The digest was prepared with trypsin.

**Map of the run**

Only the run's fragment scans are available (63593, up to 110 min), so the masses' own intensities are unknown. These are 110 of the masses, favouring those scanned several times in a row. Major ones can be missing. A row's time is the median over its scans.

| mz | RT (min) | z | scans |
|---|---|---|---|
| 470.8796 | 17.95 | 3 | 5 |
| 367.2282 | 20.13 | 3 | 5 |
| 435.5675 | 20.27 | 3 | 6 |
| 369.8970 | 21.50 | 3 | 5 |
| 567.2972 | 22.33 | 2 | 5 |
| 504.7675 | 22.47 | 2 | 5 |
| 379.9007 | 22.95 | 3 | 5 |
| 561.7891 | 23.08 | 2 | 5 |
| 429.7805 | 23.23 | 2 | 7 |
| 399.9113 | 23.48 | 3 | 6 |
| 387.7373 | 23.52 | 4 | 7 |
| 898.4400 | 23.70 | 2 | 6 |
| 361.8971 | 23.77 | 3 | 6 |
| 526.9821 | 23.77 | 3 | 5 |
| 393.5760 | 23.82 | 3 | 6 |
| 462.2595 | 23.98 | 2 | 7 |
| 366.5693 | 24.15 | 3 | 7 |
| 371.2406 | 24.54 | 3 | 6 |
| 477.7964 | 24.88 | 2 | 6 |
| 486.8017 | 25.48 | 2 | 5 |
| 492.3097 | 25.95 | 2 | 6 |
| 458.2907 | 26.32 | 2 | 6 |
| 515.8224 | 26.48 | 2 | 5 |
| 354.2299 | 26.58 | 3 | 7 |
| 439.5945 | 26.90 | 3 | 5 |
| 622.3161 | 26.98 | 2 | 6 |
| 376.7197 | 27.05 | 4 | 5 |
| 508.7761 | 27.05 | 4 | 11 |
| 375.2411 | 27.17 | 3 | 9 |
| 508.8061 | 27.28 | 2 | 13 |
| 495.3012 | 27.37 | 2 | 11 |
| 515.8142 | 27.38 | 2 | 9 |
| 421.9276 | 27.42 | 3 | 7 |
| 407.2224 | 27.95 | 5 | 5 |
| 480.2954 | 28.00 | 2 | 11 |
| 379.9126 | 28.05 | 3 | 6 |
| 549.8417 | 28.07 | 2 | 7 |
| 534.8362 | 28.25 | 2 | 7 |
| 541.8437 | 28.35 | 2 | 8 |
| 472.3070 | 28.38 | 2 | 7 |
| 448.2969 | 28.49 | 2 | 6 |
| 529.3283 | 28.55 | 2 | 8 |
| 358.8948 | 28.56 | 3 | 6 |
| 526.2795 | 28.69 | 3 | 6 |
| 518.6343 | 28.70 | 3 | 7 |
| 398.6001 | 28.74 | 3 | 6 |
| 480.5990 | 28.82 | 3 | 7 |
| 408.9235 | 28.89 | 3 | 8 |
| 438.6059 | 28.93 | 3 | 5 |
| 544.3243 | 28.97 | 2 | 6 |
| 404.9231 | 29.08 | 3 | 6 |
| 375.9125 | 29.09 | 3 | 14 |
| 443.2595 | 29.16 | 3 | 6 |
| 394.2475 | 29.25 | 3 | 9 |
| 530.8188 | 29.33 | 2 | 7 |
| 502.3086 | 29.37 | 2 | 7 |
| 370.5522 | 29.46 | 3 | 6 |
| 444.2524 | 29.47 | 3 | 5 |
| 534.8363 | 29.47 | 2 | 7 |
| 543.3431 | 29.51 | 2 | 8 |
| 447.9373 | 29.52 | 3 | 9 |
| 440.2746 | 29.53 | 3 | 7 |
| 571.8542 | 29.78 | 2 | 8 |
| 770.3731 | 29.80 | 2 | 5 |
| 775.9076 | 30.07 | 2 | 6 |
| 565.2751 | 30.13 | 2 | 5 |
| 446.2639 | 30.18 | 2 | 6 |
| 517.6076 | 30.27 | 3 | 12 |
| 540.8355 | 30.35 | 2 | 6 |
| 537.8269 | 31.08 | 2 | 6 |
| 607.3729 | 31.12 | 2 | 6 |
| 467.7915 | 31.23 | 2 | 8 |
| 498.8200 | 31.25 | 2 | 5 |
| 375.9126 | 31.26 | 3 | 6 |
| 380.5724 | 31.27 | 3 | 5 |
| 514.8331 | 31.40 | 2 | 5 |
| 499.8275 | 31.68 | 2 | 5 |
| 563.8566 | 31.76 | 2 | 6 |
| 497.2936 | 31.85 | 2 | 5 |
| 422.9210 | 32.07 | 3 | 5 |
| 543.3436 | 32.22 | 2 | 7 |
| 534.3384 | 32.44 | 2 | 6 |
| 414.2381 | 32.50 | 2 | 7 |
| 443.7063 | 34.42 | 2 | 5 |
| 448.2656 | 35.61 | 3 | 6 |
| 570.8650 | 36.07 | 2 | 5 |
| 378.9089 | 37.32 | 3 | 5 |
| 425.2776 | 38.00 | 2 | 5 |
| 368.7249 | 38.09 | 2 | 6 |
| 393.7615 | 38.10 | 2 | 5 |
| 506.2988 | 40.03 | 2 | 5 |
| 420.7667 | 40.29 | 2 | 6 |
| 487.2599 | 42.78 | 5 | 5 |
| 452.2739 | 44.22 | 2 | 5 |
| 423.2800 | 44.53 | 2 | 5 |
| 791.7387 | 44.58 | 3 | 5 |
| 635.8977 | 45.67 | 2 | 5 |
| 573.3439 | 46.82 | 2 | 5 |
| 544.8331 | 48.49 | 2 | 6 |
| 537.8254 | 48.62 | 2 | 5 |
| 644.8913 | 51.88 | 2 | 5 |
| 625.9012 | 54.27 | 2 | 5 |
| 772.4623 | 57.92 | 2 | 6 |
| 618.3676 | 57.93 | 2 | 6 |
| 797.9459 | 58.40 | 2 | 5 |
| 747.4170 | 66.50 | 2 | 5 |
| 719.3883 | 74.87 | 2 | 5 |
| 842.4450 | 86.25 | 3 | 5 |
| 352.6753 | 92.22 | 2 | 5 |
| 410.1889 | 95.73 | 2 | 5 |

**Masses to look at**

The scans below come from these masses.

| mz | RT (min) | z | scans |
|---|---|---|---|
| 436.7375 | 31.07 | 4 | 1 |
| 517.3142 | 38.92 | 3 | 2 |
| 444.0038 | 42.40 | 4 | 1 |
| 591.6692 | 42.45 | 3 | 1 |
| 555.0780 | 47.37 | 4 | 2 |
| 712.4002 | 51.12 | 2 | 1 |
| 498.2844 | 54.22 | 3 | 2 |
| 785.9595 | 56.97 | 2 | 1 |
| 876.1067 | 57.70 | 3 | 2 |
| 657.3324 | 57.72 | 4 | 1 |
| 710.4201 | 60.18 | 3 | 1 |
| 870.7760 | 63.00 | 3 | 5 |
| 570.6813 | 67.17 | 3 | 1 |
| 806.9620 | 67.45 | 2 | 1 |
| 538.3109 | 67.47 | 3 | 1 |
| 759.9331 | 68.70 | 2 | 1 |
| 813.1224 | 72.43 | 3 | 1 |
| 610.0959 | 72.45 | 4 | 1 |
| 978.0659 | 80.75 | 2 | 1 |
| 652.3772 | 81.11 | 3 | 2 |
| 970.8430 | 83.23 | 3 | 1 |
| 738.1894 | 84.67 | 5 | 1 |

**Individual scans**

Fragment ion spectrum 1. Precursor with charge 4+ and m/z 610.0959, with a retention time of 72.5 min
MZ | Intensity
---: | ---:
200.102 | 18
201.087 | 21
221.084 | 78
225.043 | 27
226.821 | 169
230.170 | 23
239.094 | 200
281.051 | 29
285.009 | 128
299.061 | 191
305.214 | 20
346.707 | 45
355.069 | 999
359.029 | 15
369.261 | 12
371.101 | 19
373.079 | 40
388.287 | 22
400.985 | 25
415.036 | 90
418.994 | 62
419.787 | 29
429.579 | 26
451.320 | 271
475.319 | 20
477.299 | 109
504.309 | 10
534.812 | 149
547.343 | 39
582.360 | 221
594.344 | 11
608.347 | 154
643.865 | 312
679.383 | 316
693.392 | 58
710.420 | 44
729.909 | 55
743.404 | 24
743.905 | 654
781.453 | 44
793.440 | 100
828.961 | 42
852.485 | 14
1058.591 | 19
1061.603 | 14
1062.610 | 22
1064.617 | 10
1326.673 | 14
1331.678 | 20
Fragment matches:
451.320	y1+
582.360	y2+
710.420	y3+
781.453	y4+
852.485	y5+
369.261	b1++
419.787	b2++
477.299	b3++
534.812	b4++
608.347	b5++
643.865	b6++
679.383	b7++
743.905	b8++
793.440	b9++
828.961	b10++
693.392	y3-NH3+
200.102	internal-AQ
201.087	internal-AE
305.214	tag ion
Peptide call: (tmtpro)-K(tmtpro)TN(deam)DFAAEVAAQMK(tmtpro)
Estimated confidence: 0.98

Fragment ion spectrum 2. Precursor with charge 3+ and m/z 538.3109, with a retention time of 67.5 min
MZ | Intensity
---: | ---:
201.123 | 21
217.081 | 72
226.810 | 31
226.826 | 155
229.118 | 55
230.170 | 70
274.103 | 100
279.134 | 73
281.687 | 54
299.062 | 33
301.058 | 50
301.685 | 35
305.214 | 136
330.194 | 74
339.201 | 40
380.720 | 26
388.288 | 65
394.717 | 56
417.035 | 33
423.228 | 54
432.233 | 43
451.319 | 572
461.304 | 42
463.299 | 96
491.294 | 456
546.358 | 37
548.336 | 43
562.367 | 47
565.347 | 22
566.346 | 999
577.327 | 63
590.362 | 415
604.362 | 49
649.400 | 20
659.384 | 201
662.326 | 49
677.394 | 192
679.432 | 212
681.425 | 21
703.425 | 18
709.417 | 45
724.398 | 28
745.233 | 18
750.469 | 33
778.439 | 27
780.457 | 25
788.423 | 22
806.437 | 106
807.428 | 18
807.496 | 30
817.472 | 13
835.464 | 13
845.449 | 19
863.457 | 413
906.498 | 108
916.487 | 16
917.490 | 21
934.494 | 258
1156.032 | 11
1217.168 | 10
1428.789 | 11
Fragment matches:
451.319	y1+
566.346	y2+
679.432	y3+
750.469	y4+
807.496	y5+
491.294	b1+
590.362	b2+
677.394	b3+
806.437	b4+
863.457	b5+
934.494	b6+
548.336	y2-H2O+
659.384	b3-H2O+
788.423	b4-H2O+
845.449	b5-H2O+
916.487	b6-H2O+
463.299	a1+
562.367	a2+
649.400	a3+
778.439	a4+
835.464	a5+
906.498	a6+
201.123	internal-LD-CO
217.081	internal-SE
229.118	internal-LD
274.103	internal-SEG
305.214	tag ion
Peptide call: (tmtpro)-WVSEGALDK(tmtpro)
Estimated confidence: 0.99

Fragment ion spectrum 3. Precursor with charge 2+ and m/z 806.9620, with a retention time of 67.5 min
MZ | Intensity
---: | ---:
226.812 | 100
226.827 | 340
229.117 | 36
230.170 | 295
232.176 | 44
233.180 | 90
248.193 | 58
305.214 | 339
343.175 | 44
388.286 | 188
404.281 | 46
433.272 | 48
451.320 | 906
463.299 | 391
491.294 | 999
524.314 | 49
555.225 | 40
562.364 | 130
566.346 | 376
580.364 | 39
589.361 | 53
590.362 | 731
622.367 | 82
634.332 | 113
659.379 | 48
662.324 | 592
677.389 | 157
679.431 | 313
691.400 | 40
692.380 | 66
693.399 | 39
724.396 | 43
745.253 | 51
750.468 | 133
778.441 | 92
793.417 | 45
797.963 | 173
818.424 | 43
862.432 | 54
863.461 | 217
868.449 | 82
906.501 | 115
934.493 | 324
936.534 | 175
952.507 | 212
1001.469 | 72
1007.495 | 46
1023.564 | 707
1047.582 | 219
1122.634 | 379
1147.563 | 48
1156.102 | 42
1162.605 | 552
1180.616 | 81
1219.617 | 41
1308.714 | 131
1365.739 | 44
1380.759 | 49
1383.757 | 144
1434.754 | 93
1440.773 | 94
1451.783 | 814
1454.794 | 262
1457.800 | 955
Same neutral mass as scan 2, at another charge and at about the same time. The peaks in common include that scan's b2+, b3+, b5+, b6+, y1+, y2+, y3+ and y4+.
Fragment matches:
451.320	y1+
566.346	y2+
679.431	y3+
750.468	y4+
936.534	y6+
1023.564	y7+
1122.634	y8+
491.294	b1+
590.362	b2+
677.389	b3+
863.461	b5+
934.493	b6+
1047.582	b7+
1162.605	b8+
659.379	b3-H2O+
463.299	a1+
562.364	a2+
906.501	a6+
797.963	precursor-H2O++
229.117	internal-LD
305.214	tag ion
Peptide call: (tmtpro)-WVSEGALDK(tmtpro)
Estimated confidence: 0.99

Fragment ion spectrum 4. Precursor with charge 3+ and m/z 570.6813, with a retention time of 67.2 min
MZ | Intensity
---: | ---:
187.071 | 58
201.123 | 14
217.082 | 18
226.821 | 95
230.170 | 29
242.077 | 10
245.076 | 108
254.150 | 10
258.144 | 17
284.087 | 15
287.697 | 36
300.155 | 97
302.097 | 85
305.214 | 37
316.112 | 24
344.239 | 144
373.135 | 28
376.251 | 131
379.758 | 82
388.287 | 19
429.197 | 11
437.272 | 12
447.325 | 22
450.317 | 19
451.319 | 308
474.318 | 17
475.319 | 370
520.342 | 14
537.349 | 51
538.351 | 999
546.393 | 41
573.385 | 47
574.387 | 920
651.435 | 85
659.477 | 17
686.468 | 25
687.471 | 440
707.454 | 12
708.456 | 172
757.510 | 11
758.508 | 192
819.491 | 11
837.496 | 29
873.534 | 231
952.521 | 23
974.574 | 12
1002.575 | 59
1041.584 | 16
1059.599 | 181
Fragment matches:
451.319	y1+
538.351	y2+
651.435	y3+
708.456	y4+
837.496	y5+
952.521	y6+
376.251	b1+
475.319	b2+
574.387	b3+
687.471	b4+
758.508	b5+
873.534	b6+
1002.575	b7+
1059.599	b8+
520.342	y2-H2O+
819.491	y5-H2O+
1041.584	b8-H2O+
447.325	a2+
546.393	a3+
659.477	a4+
187.071	internal-AD
201.123	internal-IS
217.082	internal-DE-CO
245.076	internal-DE
258.144	internal-GIS
284.087	internal-DEG-H2O
300.155	internal-LAD
302.097	internal-DEG
316.112	internal-ADE
373.135	internal-ADEG
429.197	internal-LADE
305.214	tag ion
Peptide call: (tmtpro)-AVVLADEGISK(tmtpro)
Estimated confidence: 0.99

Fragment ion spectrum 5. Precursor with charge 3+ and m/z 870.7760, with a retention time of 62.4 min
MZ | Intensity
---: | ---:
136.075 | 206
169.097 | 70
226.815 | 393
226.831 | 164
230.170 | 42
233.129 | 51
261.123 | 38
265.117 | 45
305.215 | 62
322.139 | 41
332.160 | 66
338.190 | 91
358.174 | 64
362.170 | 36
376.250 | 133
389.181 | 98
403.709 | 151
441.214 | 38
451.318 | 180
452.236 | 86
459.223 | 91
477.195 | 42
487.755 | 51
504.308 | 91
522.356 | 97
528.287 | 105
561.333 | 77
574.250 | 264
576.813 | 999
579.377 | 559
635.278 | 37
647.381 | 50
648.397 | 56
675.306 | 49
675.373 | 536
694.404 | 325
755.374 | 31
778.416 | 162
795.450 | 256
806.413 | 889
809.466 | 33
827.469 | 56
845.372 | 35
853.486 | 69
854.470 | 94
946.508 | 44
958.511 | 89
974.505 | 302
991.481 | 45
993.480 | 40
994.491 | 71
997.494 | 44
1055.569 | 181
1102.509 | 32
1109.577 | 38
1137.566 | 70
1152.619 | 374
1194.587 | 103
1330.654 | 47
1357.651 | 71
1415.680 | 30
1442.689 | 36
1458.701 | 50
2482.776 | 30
Fragment matches:
451.318	y1+
522.356	y2+
579.377	y3+
694.404	y4+
795.450	y5+
958.511	y6+
1055.569	y7+
528.287	y7++
1152.619	y8+
576.813	y8++
376.250	b1+
504.308	b2+
561.333	b3+
675.373	b4+
806.413	b5+
974.505	b7+
1137.566	b8+
1194.587	b9+
1357.651	b10+
1458.701	b11+
647.381	a4+
778.416	a5+
946.508	a7+
1109.577	a8+
169.097	internal-PA
233.129	internal-PY-CO
261.123	internal-PY
265.117	internal-YT
322.139	internal-GYT
332.160	internal-PAY
358.174	internal-PPY
362.170	internal-YTP
389.181	internal-PAYG
459.223	internal-YTPP
477.195	internal-PYTD
574.250	internal-PPYTD
136.075	immonium Y
305.215	tag ion
Peptide call: (tmtpro)-AQGNMPAYGYTPPYTDGAK(tmtpro)
Estimated confidence: 0.99

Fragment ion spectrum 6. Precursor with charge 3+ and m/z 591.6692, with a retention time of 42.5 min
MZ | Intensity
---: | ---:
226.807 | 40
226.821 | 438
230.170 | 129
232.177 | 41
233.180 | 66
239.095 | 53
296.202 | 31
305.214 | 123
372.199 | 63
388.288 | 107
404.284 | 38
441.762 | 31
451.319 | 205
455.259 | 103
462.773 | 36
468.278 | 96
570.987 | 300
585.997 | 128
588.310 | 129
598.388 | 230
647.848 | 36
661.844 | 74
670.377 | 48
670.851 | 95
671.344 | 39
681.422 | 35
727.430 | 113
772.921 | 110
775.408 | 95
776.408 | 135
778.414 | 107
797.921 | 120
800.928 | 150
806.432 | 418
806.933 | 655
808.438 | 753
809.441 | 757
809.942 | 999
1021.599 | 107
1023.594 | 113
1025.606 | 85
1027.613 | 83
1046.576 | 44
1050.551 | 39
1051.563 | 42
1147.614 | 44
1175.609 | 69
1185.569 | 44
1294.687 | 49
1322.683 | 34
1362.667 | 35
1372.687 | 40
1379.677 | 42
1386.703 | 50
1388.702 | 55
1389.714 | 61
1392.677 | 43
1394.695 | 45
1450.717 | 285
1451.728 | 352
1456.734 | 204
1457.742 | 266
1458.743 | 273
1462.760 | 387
Fragment matches:
451.319	y1+
598.388	y2+
727.430	y3+
1050.551	y6+
468.278	b1+
455.259	b5++
1046.576	b6+
1175.609	b7+
588.310	b7++
1322.683	b8+
661.844	b8++
1147.614	a7+
1294.687	a8+
585.997	precursor-NH3+++
305.214	tag ion
1051.563	y6+ iso1
Peptide call: (tmtpro)-YVRGEHEFK(tmtpro)
Estimated confidence: 0.90

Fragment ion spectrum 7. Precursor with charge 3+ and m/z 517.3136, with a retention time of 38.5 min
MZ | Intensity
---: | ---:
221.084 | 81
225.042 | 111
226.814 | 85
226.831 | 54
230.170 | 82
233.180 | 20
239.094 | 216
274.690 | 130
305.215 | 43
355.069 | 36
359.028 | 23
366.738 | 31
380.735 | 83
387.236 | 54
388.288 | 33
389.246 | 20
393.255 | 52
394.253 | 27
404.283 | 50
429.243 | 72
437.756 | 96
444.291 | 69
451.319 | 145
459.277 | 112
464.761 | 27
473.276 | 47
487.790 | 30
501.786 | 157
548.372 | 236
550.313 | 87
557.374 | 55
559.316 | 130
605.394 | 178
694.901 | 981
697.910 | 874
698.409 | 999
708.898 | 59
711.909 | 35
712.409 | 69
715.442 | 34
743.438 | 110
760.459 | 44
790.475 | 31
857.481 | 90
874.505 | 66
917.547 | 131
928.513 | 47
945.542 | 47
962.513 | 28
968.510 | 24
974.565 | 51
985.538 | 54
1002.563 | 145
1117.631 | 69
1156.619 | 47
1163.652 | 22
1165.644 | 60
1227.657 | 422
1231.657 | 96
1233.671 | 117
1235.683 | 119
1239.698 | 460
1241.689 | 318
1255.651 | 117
Fragment matches:
451.319	y1+
548.372	y2+
274.690	y2++
605.394	y3+
790.475	y5+
760.459	b4+
380.735	b4++
874.505	b5+
437.756	b5++
945.542	b6+
473.276	b6++
1002.563	b7+
501.786	b7++
550.313	b8++
557.374	b2-NH3+
743.438	b4-NH3+
857.481	b5-NH3+
429.243	b5-NH3++
928.513	b6-NH3+
464.761	b6-NH3++
985.538	b7-NH3+
917.547	a6+
974.565	a7+
305.215	tag ion
Peptide call: (tmtpro)-RLGENAGPK(tmtpro)
Estimated confidence: 0.99

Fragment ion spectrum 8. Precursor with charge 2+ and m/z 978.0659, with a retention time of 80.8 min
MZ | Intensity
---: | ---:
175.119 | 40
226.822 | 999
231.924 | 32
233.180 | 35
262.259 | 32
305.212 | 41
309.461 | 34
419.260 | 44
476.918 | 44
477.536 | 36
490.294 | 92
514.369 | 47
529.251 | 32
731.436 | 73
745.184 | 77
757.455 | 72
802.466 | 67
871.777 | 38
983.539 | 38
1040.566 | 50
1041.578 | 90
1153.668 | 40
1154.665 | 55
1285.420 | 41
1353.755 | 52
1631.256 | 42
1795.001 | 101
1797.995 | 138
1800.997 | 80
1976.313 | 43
Fragment matches:
175.119	y1+
514.369	y4+
757.455	y7+
983.539	y9+
1040.566	y10+
1153.668	y11+
419.260	b1+
490.294	b2+
731.436	b4+
802.466	b5+
305.212	tag ion
1154.665	y11+ iso1
Peptide call: (tmtpro)-NALQALGPEGGEIILR
Estimated confidence: 0.99

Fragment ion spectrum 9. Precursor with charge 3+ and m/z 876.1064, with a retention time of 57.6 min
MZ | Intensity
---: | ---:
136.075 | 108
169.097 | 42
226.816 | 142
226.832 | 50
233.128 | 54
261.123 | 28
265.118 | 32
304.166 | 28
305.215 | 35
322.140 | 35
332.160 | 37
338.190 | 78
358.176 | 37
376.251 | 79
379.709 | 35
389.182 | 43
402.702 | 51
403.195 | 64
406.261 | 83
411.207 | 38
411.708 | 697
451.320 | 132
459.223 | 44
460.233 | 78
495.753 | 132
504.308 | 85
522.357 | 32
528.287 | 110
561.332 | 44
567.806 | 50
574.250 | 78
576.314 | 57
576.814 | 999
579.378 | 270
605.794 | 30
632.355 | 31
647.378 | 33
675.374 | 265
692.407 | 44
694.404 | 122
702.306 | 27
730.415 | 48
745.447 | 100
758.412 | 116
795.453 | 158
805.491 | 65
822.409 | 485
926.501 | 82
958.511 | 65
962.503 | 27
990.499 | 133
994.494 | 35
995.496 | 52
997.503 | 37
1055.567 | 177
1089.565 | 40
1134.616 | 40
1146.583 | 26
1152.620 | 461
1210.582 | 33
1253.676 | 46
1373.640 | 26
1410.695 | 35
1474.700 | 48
Compared with scan 5, this peptide measures about 15.99 Da heavier. The peaks in common include scan 5's y3+, y4+, y5+, y6+, y7+, y7++, y8+ and y8++. Shifted by that mass: that scan's b5+ to 822.409, b7+ to 990.499, b9+ to 1210.582, b10+ to 1373.640, b11+ to 1474.700.
Fragment matches:
451.320	y1+
522.357	y2+
579.378	y3+
694.404	y4+
795.453	y5+
958.511	y6+
1055.567	y7+
528.287	y7++
1152.620	y8+
576.814	y8++
1253.676	y9+
376.251	b1+
504.308	b2+
561.332	b3+
675.374	b4+
822.409	b5+
990.499	b7+
1210.582	b9+
1373.640	b10+
1474.700	b11+
1134.616	y8-H2O+
567.806	y8-H2O++
758.412	b5-CH4SO+
926.501	b7-CH4SO+
1089.565	b8-CH4SO+
1146.583	b9-CH4SO+
1410.695	b11-CH4SO+
647.378	a4+
962.503	a7+
169.097	internal-PA
233.128	internal-PY-CO
261.123	internal-PY
265.118	internal-YT
322.140	internal-GYT
332.160	internal-PAY
358.176	internal-PPY
389.182	internal-PAYG
459.223	internal-YTPP
574.250	internal-PPYTD
136.075	immonium Y
305.215	tag ion
Peptide call: (tmtpro)-AQGNM(ox)PAYGYTPPYTDGAK(tmtpro)
Estimated confidence: 0.99

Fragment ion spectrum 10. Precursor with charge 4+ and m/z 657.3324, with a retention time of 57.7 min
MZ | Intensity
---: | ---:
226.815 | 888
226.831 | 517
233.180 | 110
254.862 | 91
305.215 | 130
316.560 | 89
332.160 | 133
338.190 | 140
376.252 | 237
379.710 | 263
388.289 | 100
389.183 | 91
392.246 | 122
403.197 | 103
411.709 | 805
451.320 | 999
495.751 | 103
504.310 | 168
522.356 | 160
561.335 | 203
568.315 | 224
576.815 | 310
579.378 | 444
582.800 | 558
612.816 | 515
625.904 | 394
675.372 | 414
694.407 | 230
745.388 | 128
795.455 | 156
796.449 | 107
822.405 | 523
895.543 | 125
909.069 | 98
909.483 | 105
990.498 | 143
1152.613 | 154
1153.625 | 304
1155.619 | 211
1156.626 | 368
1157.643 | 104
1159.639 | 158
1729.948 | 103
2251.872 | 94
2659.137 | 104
Same neutral mass as scan 9, in a different charge state and at about the same time. The peaks in common include scan 9's b7+, y1+, y2+, y3+, y4+, y5+, y8+ and y8++.
Fragment matches:
451.320	y1+
522.356	y2+
579.378	y3+
694.407	y4+
795.455	y5+
1152.613	y8+
576.815	y8++
376.252	b1+
504.310	b2+
561.335	b3+
675.372	b4+
822.405	b5+
990.498	b7+
332.160	internal-PAY
389.183	internal-PAYG
305.215	tag ion
Peptide call: (tmtpro)-AQGNM(ox)PAYGYTPPYTDGAK(tmtpro)
Estimated confidence: 0.99

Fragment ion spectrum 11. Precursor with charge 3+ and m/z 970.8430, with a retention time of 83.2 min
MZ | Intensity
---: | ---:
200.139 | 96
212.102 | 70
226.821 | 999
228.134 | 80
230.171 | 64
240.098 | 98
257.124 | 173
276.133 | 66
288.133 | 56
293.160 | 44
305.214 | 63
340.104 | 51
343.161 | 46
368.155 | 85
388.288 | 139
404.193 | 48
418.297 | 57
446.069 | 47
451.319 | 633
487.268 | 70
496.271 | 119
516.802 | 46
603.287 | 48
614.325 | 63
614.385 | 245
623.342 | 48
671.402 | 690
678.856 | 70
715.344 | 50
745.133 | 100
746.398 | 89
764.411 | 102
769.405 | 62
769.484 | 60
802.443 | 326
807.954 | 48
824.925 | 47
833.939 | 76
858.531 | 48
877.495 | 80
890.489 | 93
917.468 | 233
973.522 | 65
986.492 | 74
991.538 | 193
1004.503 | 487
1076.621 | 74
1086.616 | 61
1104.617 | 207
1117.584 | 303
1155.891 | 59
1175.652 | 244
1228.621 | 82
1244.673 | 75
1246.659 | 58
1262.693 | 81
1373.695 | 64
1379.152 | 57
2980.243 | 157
Fragment matches:
451.319	y1+
614.385	y2+
671.402	y3+
802.443	y4+
917.468	y5+
1004.503	y6+
1117.584	y7+
1373.695	y9+
824.925	y11++
228.134	b2+
343.161	b3+
890.489	b5+
991.538	b6+
496.271	b6++
1104.617	b7+
1175.652	b8+
1262.693	b9+
769.405	b11++
986.492	y6-H2O+
1228.621	y8-NH3+
614.325	y8-H2O++
973.522	b6-H2O+
487.268	b6-H2O++
1086.616	b7-H2O+
1244.673	b9-H2O+
623.342	b9-NH3++
200.139	a2+
1076.621	a7+
257.124	internal-QQ
276.133	internal-FQ
404.193	internal-FQQ
764.411	internal-DDK(tmtpro)T
305.214	tag ion
Peptide call: NLDDK(tmtpro)TIASFQQQLSDMGYK(tmtpro)
Estimated confidence: 0.99

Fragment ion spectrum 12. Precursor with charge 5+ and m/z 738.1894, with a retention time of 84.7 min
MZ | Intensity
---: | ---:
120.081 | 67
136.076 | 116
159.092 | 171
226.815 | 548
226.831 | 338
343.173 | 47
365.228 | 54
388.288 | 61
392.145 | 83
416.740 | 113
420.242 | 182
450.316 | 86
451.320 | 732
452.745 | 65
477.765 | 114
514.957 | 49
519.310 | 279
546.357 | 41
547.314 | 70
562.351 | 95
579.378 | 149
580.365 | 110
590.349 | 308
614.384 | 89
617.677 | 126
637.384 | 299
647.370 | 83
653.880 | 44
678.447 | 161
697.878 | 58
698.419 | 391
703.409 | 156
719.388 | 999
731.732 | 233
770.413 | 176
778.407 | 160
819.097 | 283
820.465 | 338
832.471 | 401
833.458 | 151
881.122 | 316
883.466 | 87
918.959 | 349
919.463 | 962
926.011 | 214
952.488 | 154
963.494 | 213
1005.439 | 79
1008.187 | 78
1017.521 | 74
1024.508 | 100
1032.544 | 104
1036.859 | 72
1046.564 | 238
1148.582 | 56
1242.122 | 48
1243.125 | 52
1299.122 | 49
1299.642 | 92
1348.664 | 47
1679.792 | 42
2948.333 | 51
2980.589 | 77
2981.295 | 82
Fragment matches:
451.320	y1+
580.365	y2+
637.384	y3+
477.765	y6++
653.880	y9++
703.409	y10++
514.957	y11+++
820.465	y12++
547.314	y12+++
926.011	y14++
617.677	y14+++
731.732	y17+++
819.097	y19+++
881.122	y20+++
919.463	y21+++
952.488	y22+++
420.242	b1+
519.310	b2+
590.349	b3+
719.388	b4+
832.471	b5+
1046.564	b7+
918.959	b13++
1024.508	b15++
1017.521	b24+++
562.351	a3+
343.173	internal-DAR
120.081	immonium F
136.076	immonium Y
159.092	immonium W
Peptide call: (tmtpro)-DVAELVDWFDARDPNPHVRPVPGYGEK(tmtpro)
Estimated confidence: 0.99

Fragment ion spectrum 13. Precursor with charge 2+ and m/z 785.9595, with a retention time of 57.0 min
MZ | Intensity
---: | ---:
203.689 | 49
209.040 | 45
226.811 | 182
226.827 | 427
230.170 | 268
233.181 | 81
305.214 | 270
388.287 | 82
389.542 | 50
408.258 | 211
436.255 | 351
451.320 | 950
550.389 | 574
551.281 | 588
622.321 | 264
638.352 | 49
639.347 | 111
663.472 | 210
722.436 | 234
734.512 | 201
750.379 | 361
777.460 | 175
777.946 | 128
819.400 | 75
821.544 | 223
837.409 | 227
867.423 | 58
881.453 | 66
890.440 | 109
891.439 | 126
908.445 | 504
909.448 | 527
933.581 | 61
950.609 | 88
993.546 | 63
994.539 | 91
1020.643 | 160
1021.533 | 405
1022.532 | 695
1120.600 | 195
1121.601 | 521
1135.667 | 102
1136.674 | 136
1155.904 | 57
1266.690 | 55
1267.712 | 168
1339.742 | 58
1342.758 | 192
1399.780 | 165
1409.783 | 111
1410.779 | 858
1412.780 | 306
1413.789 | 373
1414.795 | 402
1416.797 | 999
Fragment matches:
451.320	y1+
550.389	y2+
663.472	y3+
734.512	y4+
821.544	y5+
1020.643	y7+
1135.667	y8+
436.255	b1+
551.281	b2+
622.321	b3+
750.379	b4+
837.409	b5+
908.445	b6+
1021.533	b7+
1120.600	b8+
819.400	b5-H2O+
890.440	b6-H2O+
408.258	a1+
305.214	tag ion
909.448	b6+ iso1
1136.674	y8+ iso1
Peptide call: (tmtpro)-MDAQSAIVK(tmtpro)
Estimated confidence: 0.99

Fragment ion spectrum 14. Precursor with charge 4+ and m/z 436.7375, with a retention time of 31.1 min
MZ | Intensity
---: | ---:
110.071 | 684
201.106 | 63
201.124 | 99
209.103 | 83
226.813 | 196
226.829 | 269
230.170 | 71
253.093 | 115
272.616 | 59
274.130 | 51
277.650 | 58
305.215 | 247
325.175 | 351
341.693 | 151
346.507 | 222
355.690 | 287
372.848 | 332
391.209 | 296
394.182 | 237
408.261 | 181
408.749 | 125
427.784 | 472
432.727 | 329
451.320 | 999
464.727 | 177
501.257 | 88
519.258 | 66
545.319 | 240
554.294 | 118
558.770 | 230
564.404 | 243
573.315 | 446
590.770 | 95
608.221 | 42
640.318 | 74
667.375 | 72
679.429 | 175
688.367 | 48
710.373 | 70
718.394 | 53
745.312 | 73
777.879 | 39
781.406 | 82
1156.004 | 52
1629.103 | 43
Fragment matches:
451.320	y1+
564.404	y2+
679.429	y3+
408.749	y4++
573.315	b2+
710.373	b3+
355.690	b3++
781.406	b4+
391.209	b4++
464.727	b5++
590.770	b7++
394.182	b7+++
408.261	a1+
545.319	a2+
209.103	internal-HA
253.093	internal-HD
110.071	immonium H
305.215	tag ion
Peptide call: (tmtpro)-MHHAM(ox)HDLK(tmtpro)
Estimated confidence: 0.99

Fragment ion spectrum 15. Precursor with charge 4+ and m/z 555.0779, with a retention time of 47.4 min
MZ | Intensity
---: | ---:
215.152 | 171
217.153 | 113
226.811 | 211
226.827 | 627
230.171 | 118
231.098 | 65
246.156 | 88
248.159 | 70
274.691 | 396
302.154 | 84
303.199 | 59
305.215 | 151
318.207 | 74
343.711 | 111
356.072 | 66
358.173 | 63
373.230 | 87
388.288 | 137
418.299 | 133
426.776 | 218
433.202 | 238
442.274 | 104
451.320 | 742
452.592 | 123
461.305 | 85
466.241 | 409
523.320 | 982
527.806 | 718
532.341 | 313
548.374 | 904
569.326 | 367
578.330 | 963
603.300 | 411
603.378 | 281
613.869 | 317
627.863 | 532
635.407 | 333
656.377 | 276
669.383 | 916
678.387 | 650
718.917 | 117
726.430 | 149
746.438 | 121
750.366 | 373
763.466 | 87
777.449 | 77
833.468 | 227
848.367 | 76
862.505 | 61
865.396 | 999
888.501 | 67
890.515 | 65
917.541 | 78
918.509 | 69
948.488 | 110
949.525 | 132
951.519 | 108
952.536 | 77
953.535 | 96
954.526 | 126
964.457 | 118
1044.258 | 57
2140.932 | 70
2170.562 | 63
Fragment matches:
451.320	y1+
548.374	y2+
274.691	y2++
635.407	y3+
318.207	y3++
763.466	y4+
426.776	b2++
527.806	b4++
578.330	b5++
627.863	b6++
678.387	b7++
746.438	y4-NH3+
373.230	y4-H2O++
523.320	y7-NH3++
569.326	b5-H2O++
669.383	b7-H2O++
718.917	b8-H2O++
305.215	tag ion
Peptide call: (tmtpro)-K(tmtpro)DSDTVTVQSPK(tmtpro)
Estimated confidence: 0.99

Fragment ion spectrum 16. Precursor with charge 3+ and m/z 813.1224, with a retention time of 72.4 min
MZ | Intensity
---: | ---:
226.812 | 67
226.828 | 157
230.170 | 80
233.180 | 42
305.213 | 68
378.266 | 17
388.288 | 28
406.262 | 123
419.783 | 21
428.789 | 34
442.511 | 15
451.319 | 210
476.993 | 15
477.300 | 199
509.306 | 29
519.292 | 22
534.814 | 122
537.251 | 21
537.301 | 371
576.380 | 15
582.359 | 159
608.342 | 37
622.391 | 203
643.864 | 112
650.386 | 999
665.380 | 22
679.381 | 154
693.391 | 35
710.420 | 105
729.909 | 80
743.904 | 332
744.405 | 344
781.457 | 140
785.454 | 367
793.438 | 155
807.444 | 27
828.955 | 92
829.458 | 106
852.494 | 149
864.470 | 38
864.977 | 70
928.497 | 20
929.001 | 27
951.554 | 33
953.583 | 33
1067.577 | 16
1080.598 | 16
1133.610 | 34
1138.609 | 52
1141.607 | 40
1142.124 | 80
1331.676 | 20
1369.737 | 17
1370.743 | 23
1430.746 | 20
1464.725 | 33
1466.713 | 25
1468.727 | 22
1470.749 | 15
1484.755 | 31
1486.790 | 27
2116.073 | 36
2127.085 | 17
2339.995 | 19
The same neutral mass as scan 1, in a different charge state and at about the same time. Recurring here: that scan's b8++, b9++, b10++, y1+, y2+, y3+, y4+ and y5+.
Fragment matches:
451.319	y1+
582.359	y2+
710.420	y3+
781.457	y4+
852.494	y5+
951.554	y6+
1080.598	y7+
1369.737	y10+
1484.755	y11+
419.783	b2++
953.583	b3+
477.300	b3++
534.814	b4++
608.342	b5++
643.864	b6++
679.381	b7++
1486.790	b8+
743.904	b8++
793.438	b9++
828.955	b10++
864.470	b11++
928.497	b12++
693.391	y3-NH3+
1133.610	y8-H2O+
807.444	precursor-NH3+++
305.213	tag ion
744.405	b8++ iso1
829.458	b10++ iso1
864.977	b11++ iso1
929.001	b12++ iso1
1370.743	y10+ iso1
Peptide call: (tmtpro)-K(tmtpro)TN(deam)DFAAEVAAQMK(tmtpro)
Estimated confidence: 0.99

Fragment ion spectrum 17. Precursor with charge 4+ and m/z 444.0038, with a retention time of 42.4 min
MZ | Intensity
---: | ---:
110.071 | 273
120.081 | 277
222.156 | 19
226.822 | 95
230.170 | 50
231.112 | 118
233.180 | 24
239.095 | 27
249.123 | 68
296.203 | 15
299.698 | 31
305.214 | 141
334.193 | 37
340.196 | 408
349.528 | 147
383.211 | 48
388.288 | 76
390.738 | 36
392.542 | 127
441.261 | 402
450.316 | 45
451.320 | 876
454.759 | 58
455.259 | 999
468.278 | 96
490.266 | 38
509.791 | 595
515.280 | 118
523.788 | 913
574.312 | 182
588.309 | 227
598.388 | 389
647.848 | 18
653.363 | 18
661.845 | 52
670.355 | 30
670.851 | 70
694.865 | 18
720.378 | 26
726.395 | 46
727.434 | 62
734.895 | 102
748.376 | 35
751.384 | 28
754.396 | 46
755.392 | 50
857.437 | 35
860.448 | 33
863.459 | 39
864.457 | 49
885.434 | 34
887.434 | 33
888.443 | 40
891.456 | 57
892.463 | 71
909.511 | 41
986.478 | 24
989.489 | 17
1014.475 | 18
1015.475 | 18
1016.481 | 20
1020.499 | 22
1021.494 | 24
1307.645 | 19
Same neutral mass as scan 6, at another charge and at about the same time. Shared peaks include that scan's b1+, b5++, b7++, b8++, y1+, y2+ and y3+.
Fragment matches:
451.320	y1+
598.388	y2+
299.698	y2++
727.434	y3+
653.363	y8++
468.278	b1+
390.738	b4++
909.511	b5+
455.259	b5++
523.788	b6++
349.528	b6+++
588.309	b7++
392.542	b7+++
661.845	b8++
515.280	b6-NH3++
110.071	immonium H
120.081	immonium F
305.214	tag ion
Peptide call: (tmtpro)-YVRGEHEFK(tmtpro)
Estimated confidence: 0.99

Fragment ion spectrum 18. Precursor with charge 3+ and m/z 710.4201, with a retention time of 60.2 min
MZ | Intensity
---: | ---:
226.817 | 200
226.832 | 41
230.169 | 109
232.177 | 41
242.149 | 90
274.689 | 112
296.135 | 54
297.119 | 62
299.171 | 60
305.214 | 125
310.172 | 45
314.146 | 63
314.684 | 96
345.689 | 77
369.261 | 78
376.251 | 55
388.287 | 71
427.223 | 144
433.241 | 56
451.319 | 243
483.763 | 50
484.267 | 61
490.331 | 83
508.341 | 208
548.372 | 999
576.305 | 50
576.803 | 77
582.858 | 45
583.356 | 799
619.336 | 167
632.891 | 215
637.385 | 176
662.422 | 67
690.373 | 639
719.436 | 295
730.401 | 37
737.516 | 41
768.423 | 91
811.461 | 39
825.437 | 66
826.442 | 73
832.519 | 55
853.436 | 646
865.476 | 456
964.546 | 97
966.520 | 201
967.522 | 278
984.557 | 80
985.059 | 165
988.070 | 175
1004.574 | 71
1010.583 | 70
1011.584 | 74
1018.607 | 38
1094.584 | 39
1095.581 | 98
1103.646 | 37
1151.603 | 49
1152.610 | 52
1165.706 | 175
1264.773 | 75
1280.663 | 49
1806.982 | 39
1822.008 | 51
Fragment matches:
451.319	y1+
508.341	y2+
637.385	y3+
768.423	y4+
865.476	y5+
433.241	y5++
964.546	y6+
427.223	y9+++
737.516	b1+
369.261	b1++
1165.706	b5+
583.356	b5++
1264.773	b6+
632.891	b6++
811.461	b9++
490.331	y2-H2O+
305.214	tag ion
Peptide call: (tmtpro)-K(tmtpro)IEADVPMEGK(tmtpro)
Estimated confidence: 0.99

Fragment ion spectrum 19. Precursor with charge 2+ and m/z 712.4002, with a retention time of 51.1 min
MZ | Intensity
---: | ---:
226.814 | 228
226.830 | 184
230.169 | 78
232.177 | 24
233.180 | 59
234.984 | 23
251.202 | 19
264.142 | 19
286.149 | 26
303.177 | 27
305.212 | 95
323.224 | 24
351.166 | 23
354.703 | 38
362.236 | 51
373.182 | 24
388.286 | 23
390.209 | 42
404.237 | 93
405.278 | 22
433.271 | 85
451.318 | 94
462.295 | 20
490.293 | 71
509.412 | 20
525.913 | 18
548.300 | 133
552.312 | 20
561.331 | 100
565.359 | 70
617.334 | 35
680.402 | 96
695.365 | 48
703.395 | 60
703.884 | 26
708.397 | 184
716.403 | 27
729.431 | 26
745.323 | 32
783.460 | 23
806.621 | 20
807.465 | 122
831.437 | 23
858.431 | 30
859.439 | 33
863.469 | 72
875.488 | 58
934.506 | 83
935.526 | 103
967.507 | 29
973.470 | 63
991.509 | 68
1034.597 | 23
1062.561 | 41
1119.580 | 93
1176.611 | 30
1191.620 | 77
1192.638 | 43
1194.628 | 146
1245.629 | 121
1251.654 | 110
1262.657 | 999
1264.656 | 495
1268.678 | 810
Fragment matches:
303.177	y3+
390.209	y4+
617.334	y6+
716.403	y7+
863.469	y8+
934.506	y9+
1062.561	y10+
362.236	b1+
490.293	b2+
561.331	b3+
708.397	b4+
807.465	b5+
935.526	b6+
1034.597	b7+
286.149	y3-NH3+
373.182	y4-NH3+
462.295	a2+
680.402	a4+
703.395	precursor-H2O++
703.884	precursor-NH3++
305.212	tag ion
Peptide call: (tmtpro)-GQAFVQVSAGR
Estimated confidence: 0.99

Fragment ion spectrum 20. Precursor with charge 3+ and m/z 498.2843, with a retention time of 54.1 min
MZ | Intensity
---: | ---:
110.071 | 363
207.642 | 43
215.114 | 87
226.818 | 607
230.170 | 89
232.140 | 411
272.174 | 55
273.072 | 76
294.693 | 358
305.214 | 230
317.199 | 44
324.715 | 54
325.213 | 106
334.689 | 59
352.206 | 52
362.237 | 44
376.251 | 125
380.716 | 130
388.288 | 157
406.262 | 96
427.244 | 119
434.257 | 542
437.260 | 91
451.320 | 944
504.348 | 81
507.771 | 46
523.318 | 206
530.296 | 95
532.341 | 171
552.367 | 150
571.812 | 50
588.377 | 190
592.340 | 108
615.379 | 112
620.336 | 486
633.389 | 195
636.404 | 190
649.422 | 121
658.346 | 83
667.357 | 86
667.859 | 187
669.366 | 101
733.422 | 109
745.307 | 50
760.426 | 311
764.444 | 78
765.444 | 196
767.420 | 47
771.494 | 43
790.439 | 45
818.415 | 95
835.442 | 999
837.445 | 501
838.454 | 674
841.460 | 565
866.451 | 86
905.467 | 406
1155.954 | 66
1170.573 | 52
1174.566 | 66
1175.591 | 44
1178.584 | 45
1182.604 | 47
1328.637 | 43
Fragment matches:
451.320	y1+
588.377	y2+
294.693	y2++
352.206	y3++
760.426	y4+
380.716	y4++
437.260	y5++
530.296	y6++
434.257	b1+
620.336	b2+
733.422	b3+
790.439	b4+
905.467	b5+
406.262	a1+
592.340	a2+
110.071	immonium H
305.214	tag ion
Peptide call: (tmtpro)-EWLGDHK(tmtpro)
Estimated confidence: 0.99

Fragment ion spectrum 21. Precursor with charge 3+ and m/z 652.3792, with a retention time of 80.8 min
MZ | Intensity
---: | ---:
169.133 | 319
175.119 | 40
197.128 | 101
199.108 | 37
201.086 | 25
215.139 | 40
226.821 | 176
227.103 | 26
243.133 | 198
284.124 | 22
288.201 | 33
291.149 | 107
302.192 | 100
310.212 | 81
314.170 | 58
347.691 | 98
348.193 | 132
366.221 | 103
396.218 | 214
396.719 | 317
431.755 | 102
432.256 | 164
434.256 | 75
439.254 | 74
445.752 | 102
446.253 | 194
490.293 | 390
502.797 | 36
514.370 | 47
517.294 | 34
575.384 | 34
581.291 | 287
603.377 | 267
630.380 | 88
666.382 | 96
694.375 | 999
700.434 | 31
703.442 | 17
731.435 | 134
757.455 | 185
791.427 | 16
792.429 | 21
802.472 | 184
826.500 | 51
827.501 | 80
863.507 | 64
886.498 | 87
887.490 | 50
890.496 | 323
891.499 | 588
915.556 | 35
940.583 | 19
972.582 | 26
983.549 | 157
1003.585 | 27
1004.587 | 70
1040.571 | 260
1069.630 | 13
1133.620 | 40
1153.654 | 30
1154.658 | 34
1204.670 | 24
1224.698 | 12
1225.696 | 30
The same neutral mass as scan 8, at another charge and at about the same time. The peaks in common include that scan's b4+, b5+, y1+, y4+, y7+, y9+, y10+ and y11+.
Fragment matches:
175.119	y1+
288.201	y2+
514.370	y4+
700.434	y6+
757.455	y7+
886.498	y8+
983.549	y9+
1040.571	y10+
1153.654	y11+
1224.698	y12+
490.293	b2+
603.377	b3+
731.435	b4+
802.472	b5+
915.556	b6+
972.582	b7+
1069.630	b8+
575.384	a3+
703.442	a4+
284.124	internal-GPE
1154.658	y11+ iso1
Peptide call: (tmtpro)-NALQALGPEGGEIILR
Estimated confidence: 0.99

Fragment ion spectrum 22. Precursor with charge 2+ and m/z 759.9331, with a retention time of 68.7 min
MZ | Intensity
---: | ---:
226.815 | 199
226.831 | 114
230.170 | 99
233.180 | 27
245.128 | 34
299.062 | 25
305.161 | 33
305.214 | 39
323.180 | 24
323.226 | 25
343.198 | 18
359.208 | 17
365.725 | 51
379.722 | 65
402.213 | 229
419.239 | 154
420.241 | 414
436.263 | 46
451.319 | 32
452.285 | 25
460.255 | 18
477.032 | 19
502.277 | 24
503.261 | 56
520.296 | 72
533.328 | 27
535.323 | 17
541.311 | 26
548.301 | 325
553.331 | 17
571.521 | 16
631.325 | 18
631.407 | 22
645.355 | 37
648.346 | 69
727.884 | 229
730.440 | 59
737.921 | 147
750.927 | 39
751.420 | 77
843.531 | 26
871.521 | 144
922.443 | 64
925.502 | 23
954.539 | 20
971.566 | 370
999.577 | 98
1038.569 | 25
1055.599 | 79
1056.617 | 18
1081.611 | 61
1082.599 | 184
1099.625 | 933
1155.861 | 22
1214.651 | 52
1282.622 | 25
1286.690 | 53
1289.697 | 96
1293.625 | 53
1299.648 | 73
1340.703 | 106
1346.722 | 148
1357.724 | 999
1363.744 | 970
Fragment matches:
419.239	y3+
648.346	y5+
971.566	y8+
1099.625	y9+
420.241	b1+
548.301	b2+
645.355	b3+
871.521	b5+
999.577	b6+
305.161	y2-NH3+
402.213	y3-NH3+
502.277	y4-H2O+
503.261	y4-NH3+
631.325	y5-NH3+
954.539	y8-NH3+
1081.611	y9-H2O+
541.311	y9-H2O++
843.531	a5+
750.927	precursor-H2O++
751.420	precursor-NH3++
245.128	internal-PF
343.198	internal-LQT
452.285	internal-QPIL
553.331	internal-PILQT
305.214	tag ion
Peptide call: (tmtpro)-DQPILQTPFR
Estimated confidence: 0.99

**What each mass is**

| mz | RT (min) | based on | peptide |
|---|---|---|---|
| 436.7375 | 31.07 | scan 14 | (tmtpro)-MHHAM(ox)HDLK(tmtpro) |
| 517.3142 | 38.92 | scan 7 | (tmtpro)-RLGENAGPK(tmtpro) |
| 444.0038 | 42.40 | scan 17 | (tmtpro)-YVRGEHEFK(tmtpro) |
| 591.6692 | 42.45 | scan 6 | (tmtpro)-YVRGEHEFK(tmtpro) |
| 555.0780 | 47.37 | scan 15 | (tmtpro)-K(tmtpro)DSDTVTVQSPK(tmtpro) |
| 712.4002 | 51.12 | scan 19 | (tmtpro)-GQAFVQVSAGR |
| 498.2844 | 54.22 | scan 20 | (tmtpro)-EWLGDHK(tmtpro) |
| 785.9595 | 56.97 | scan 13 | (tmtpro)-MDAQSAIVK(tmtpro) |
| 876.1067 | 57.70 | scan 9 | (tmtpro)-AQGNM(ox)PAYGYTPPYTDGAK(tmtpro) |
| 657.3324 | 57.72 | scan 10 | (tmtpro)-AQGNM(ox)PAYGYTPPYTDGAK(tmtpro) |
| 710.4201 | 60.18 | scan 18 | (tmtpro)-K(tmtpro)IEADVPMEGK(tmtpro) |
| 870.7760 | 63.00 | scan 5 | (tmtpro)-AQGNMPAYGYTPPYTDGAK(tmtpro) |
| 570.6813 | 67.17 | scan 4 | (tmtpro)-AVVLADEGISK(tmtpro) |
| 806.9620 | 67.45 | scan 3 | (tmtpro)-WVSEGALDK(tmtpro) |
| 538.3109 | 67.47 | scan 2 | (tmtpro)-WVSEGALDK(tmtpro) |
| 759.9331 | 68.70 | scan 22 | (tmtpro)-DQPILQTPFR |
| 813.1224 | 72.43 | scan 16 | (tmtpro)-K(tmtpro)TN(deam)DFAAEVAAQMK(tmtpro) |
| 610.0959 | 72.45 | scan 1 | (tmtpro)-K(tmtpro)TN(deam)DFAAEVAAQMK(tmtpro) |
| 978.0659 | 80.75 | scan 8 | (tmtpro)-NALQALGPEGGEIILR |
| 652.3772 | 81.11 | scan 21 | (tmtpro)-NALQALGPEGGEIILR |
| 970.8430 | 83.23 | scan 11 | NLDDK(tmtpro)TIASFQQQLSDMGYK(tmtpro) |
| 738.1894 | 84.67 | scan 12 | (tmtpro)-DVAELVDWFDARDPNPHVRPVPGYGEK(tmtpro) |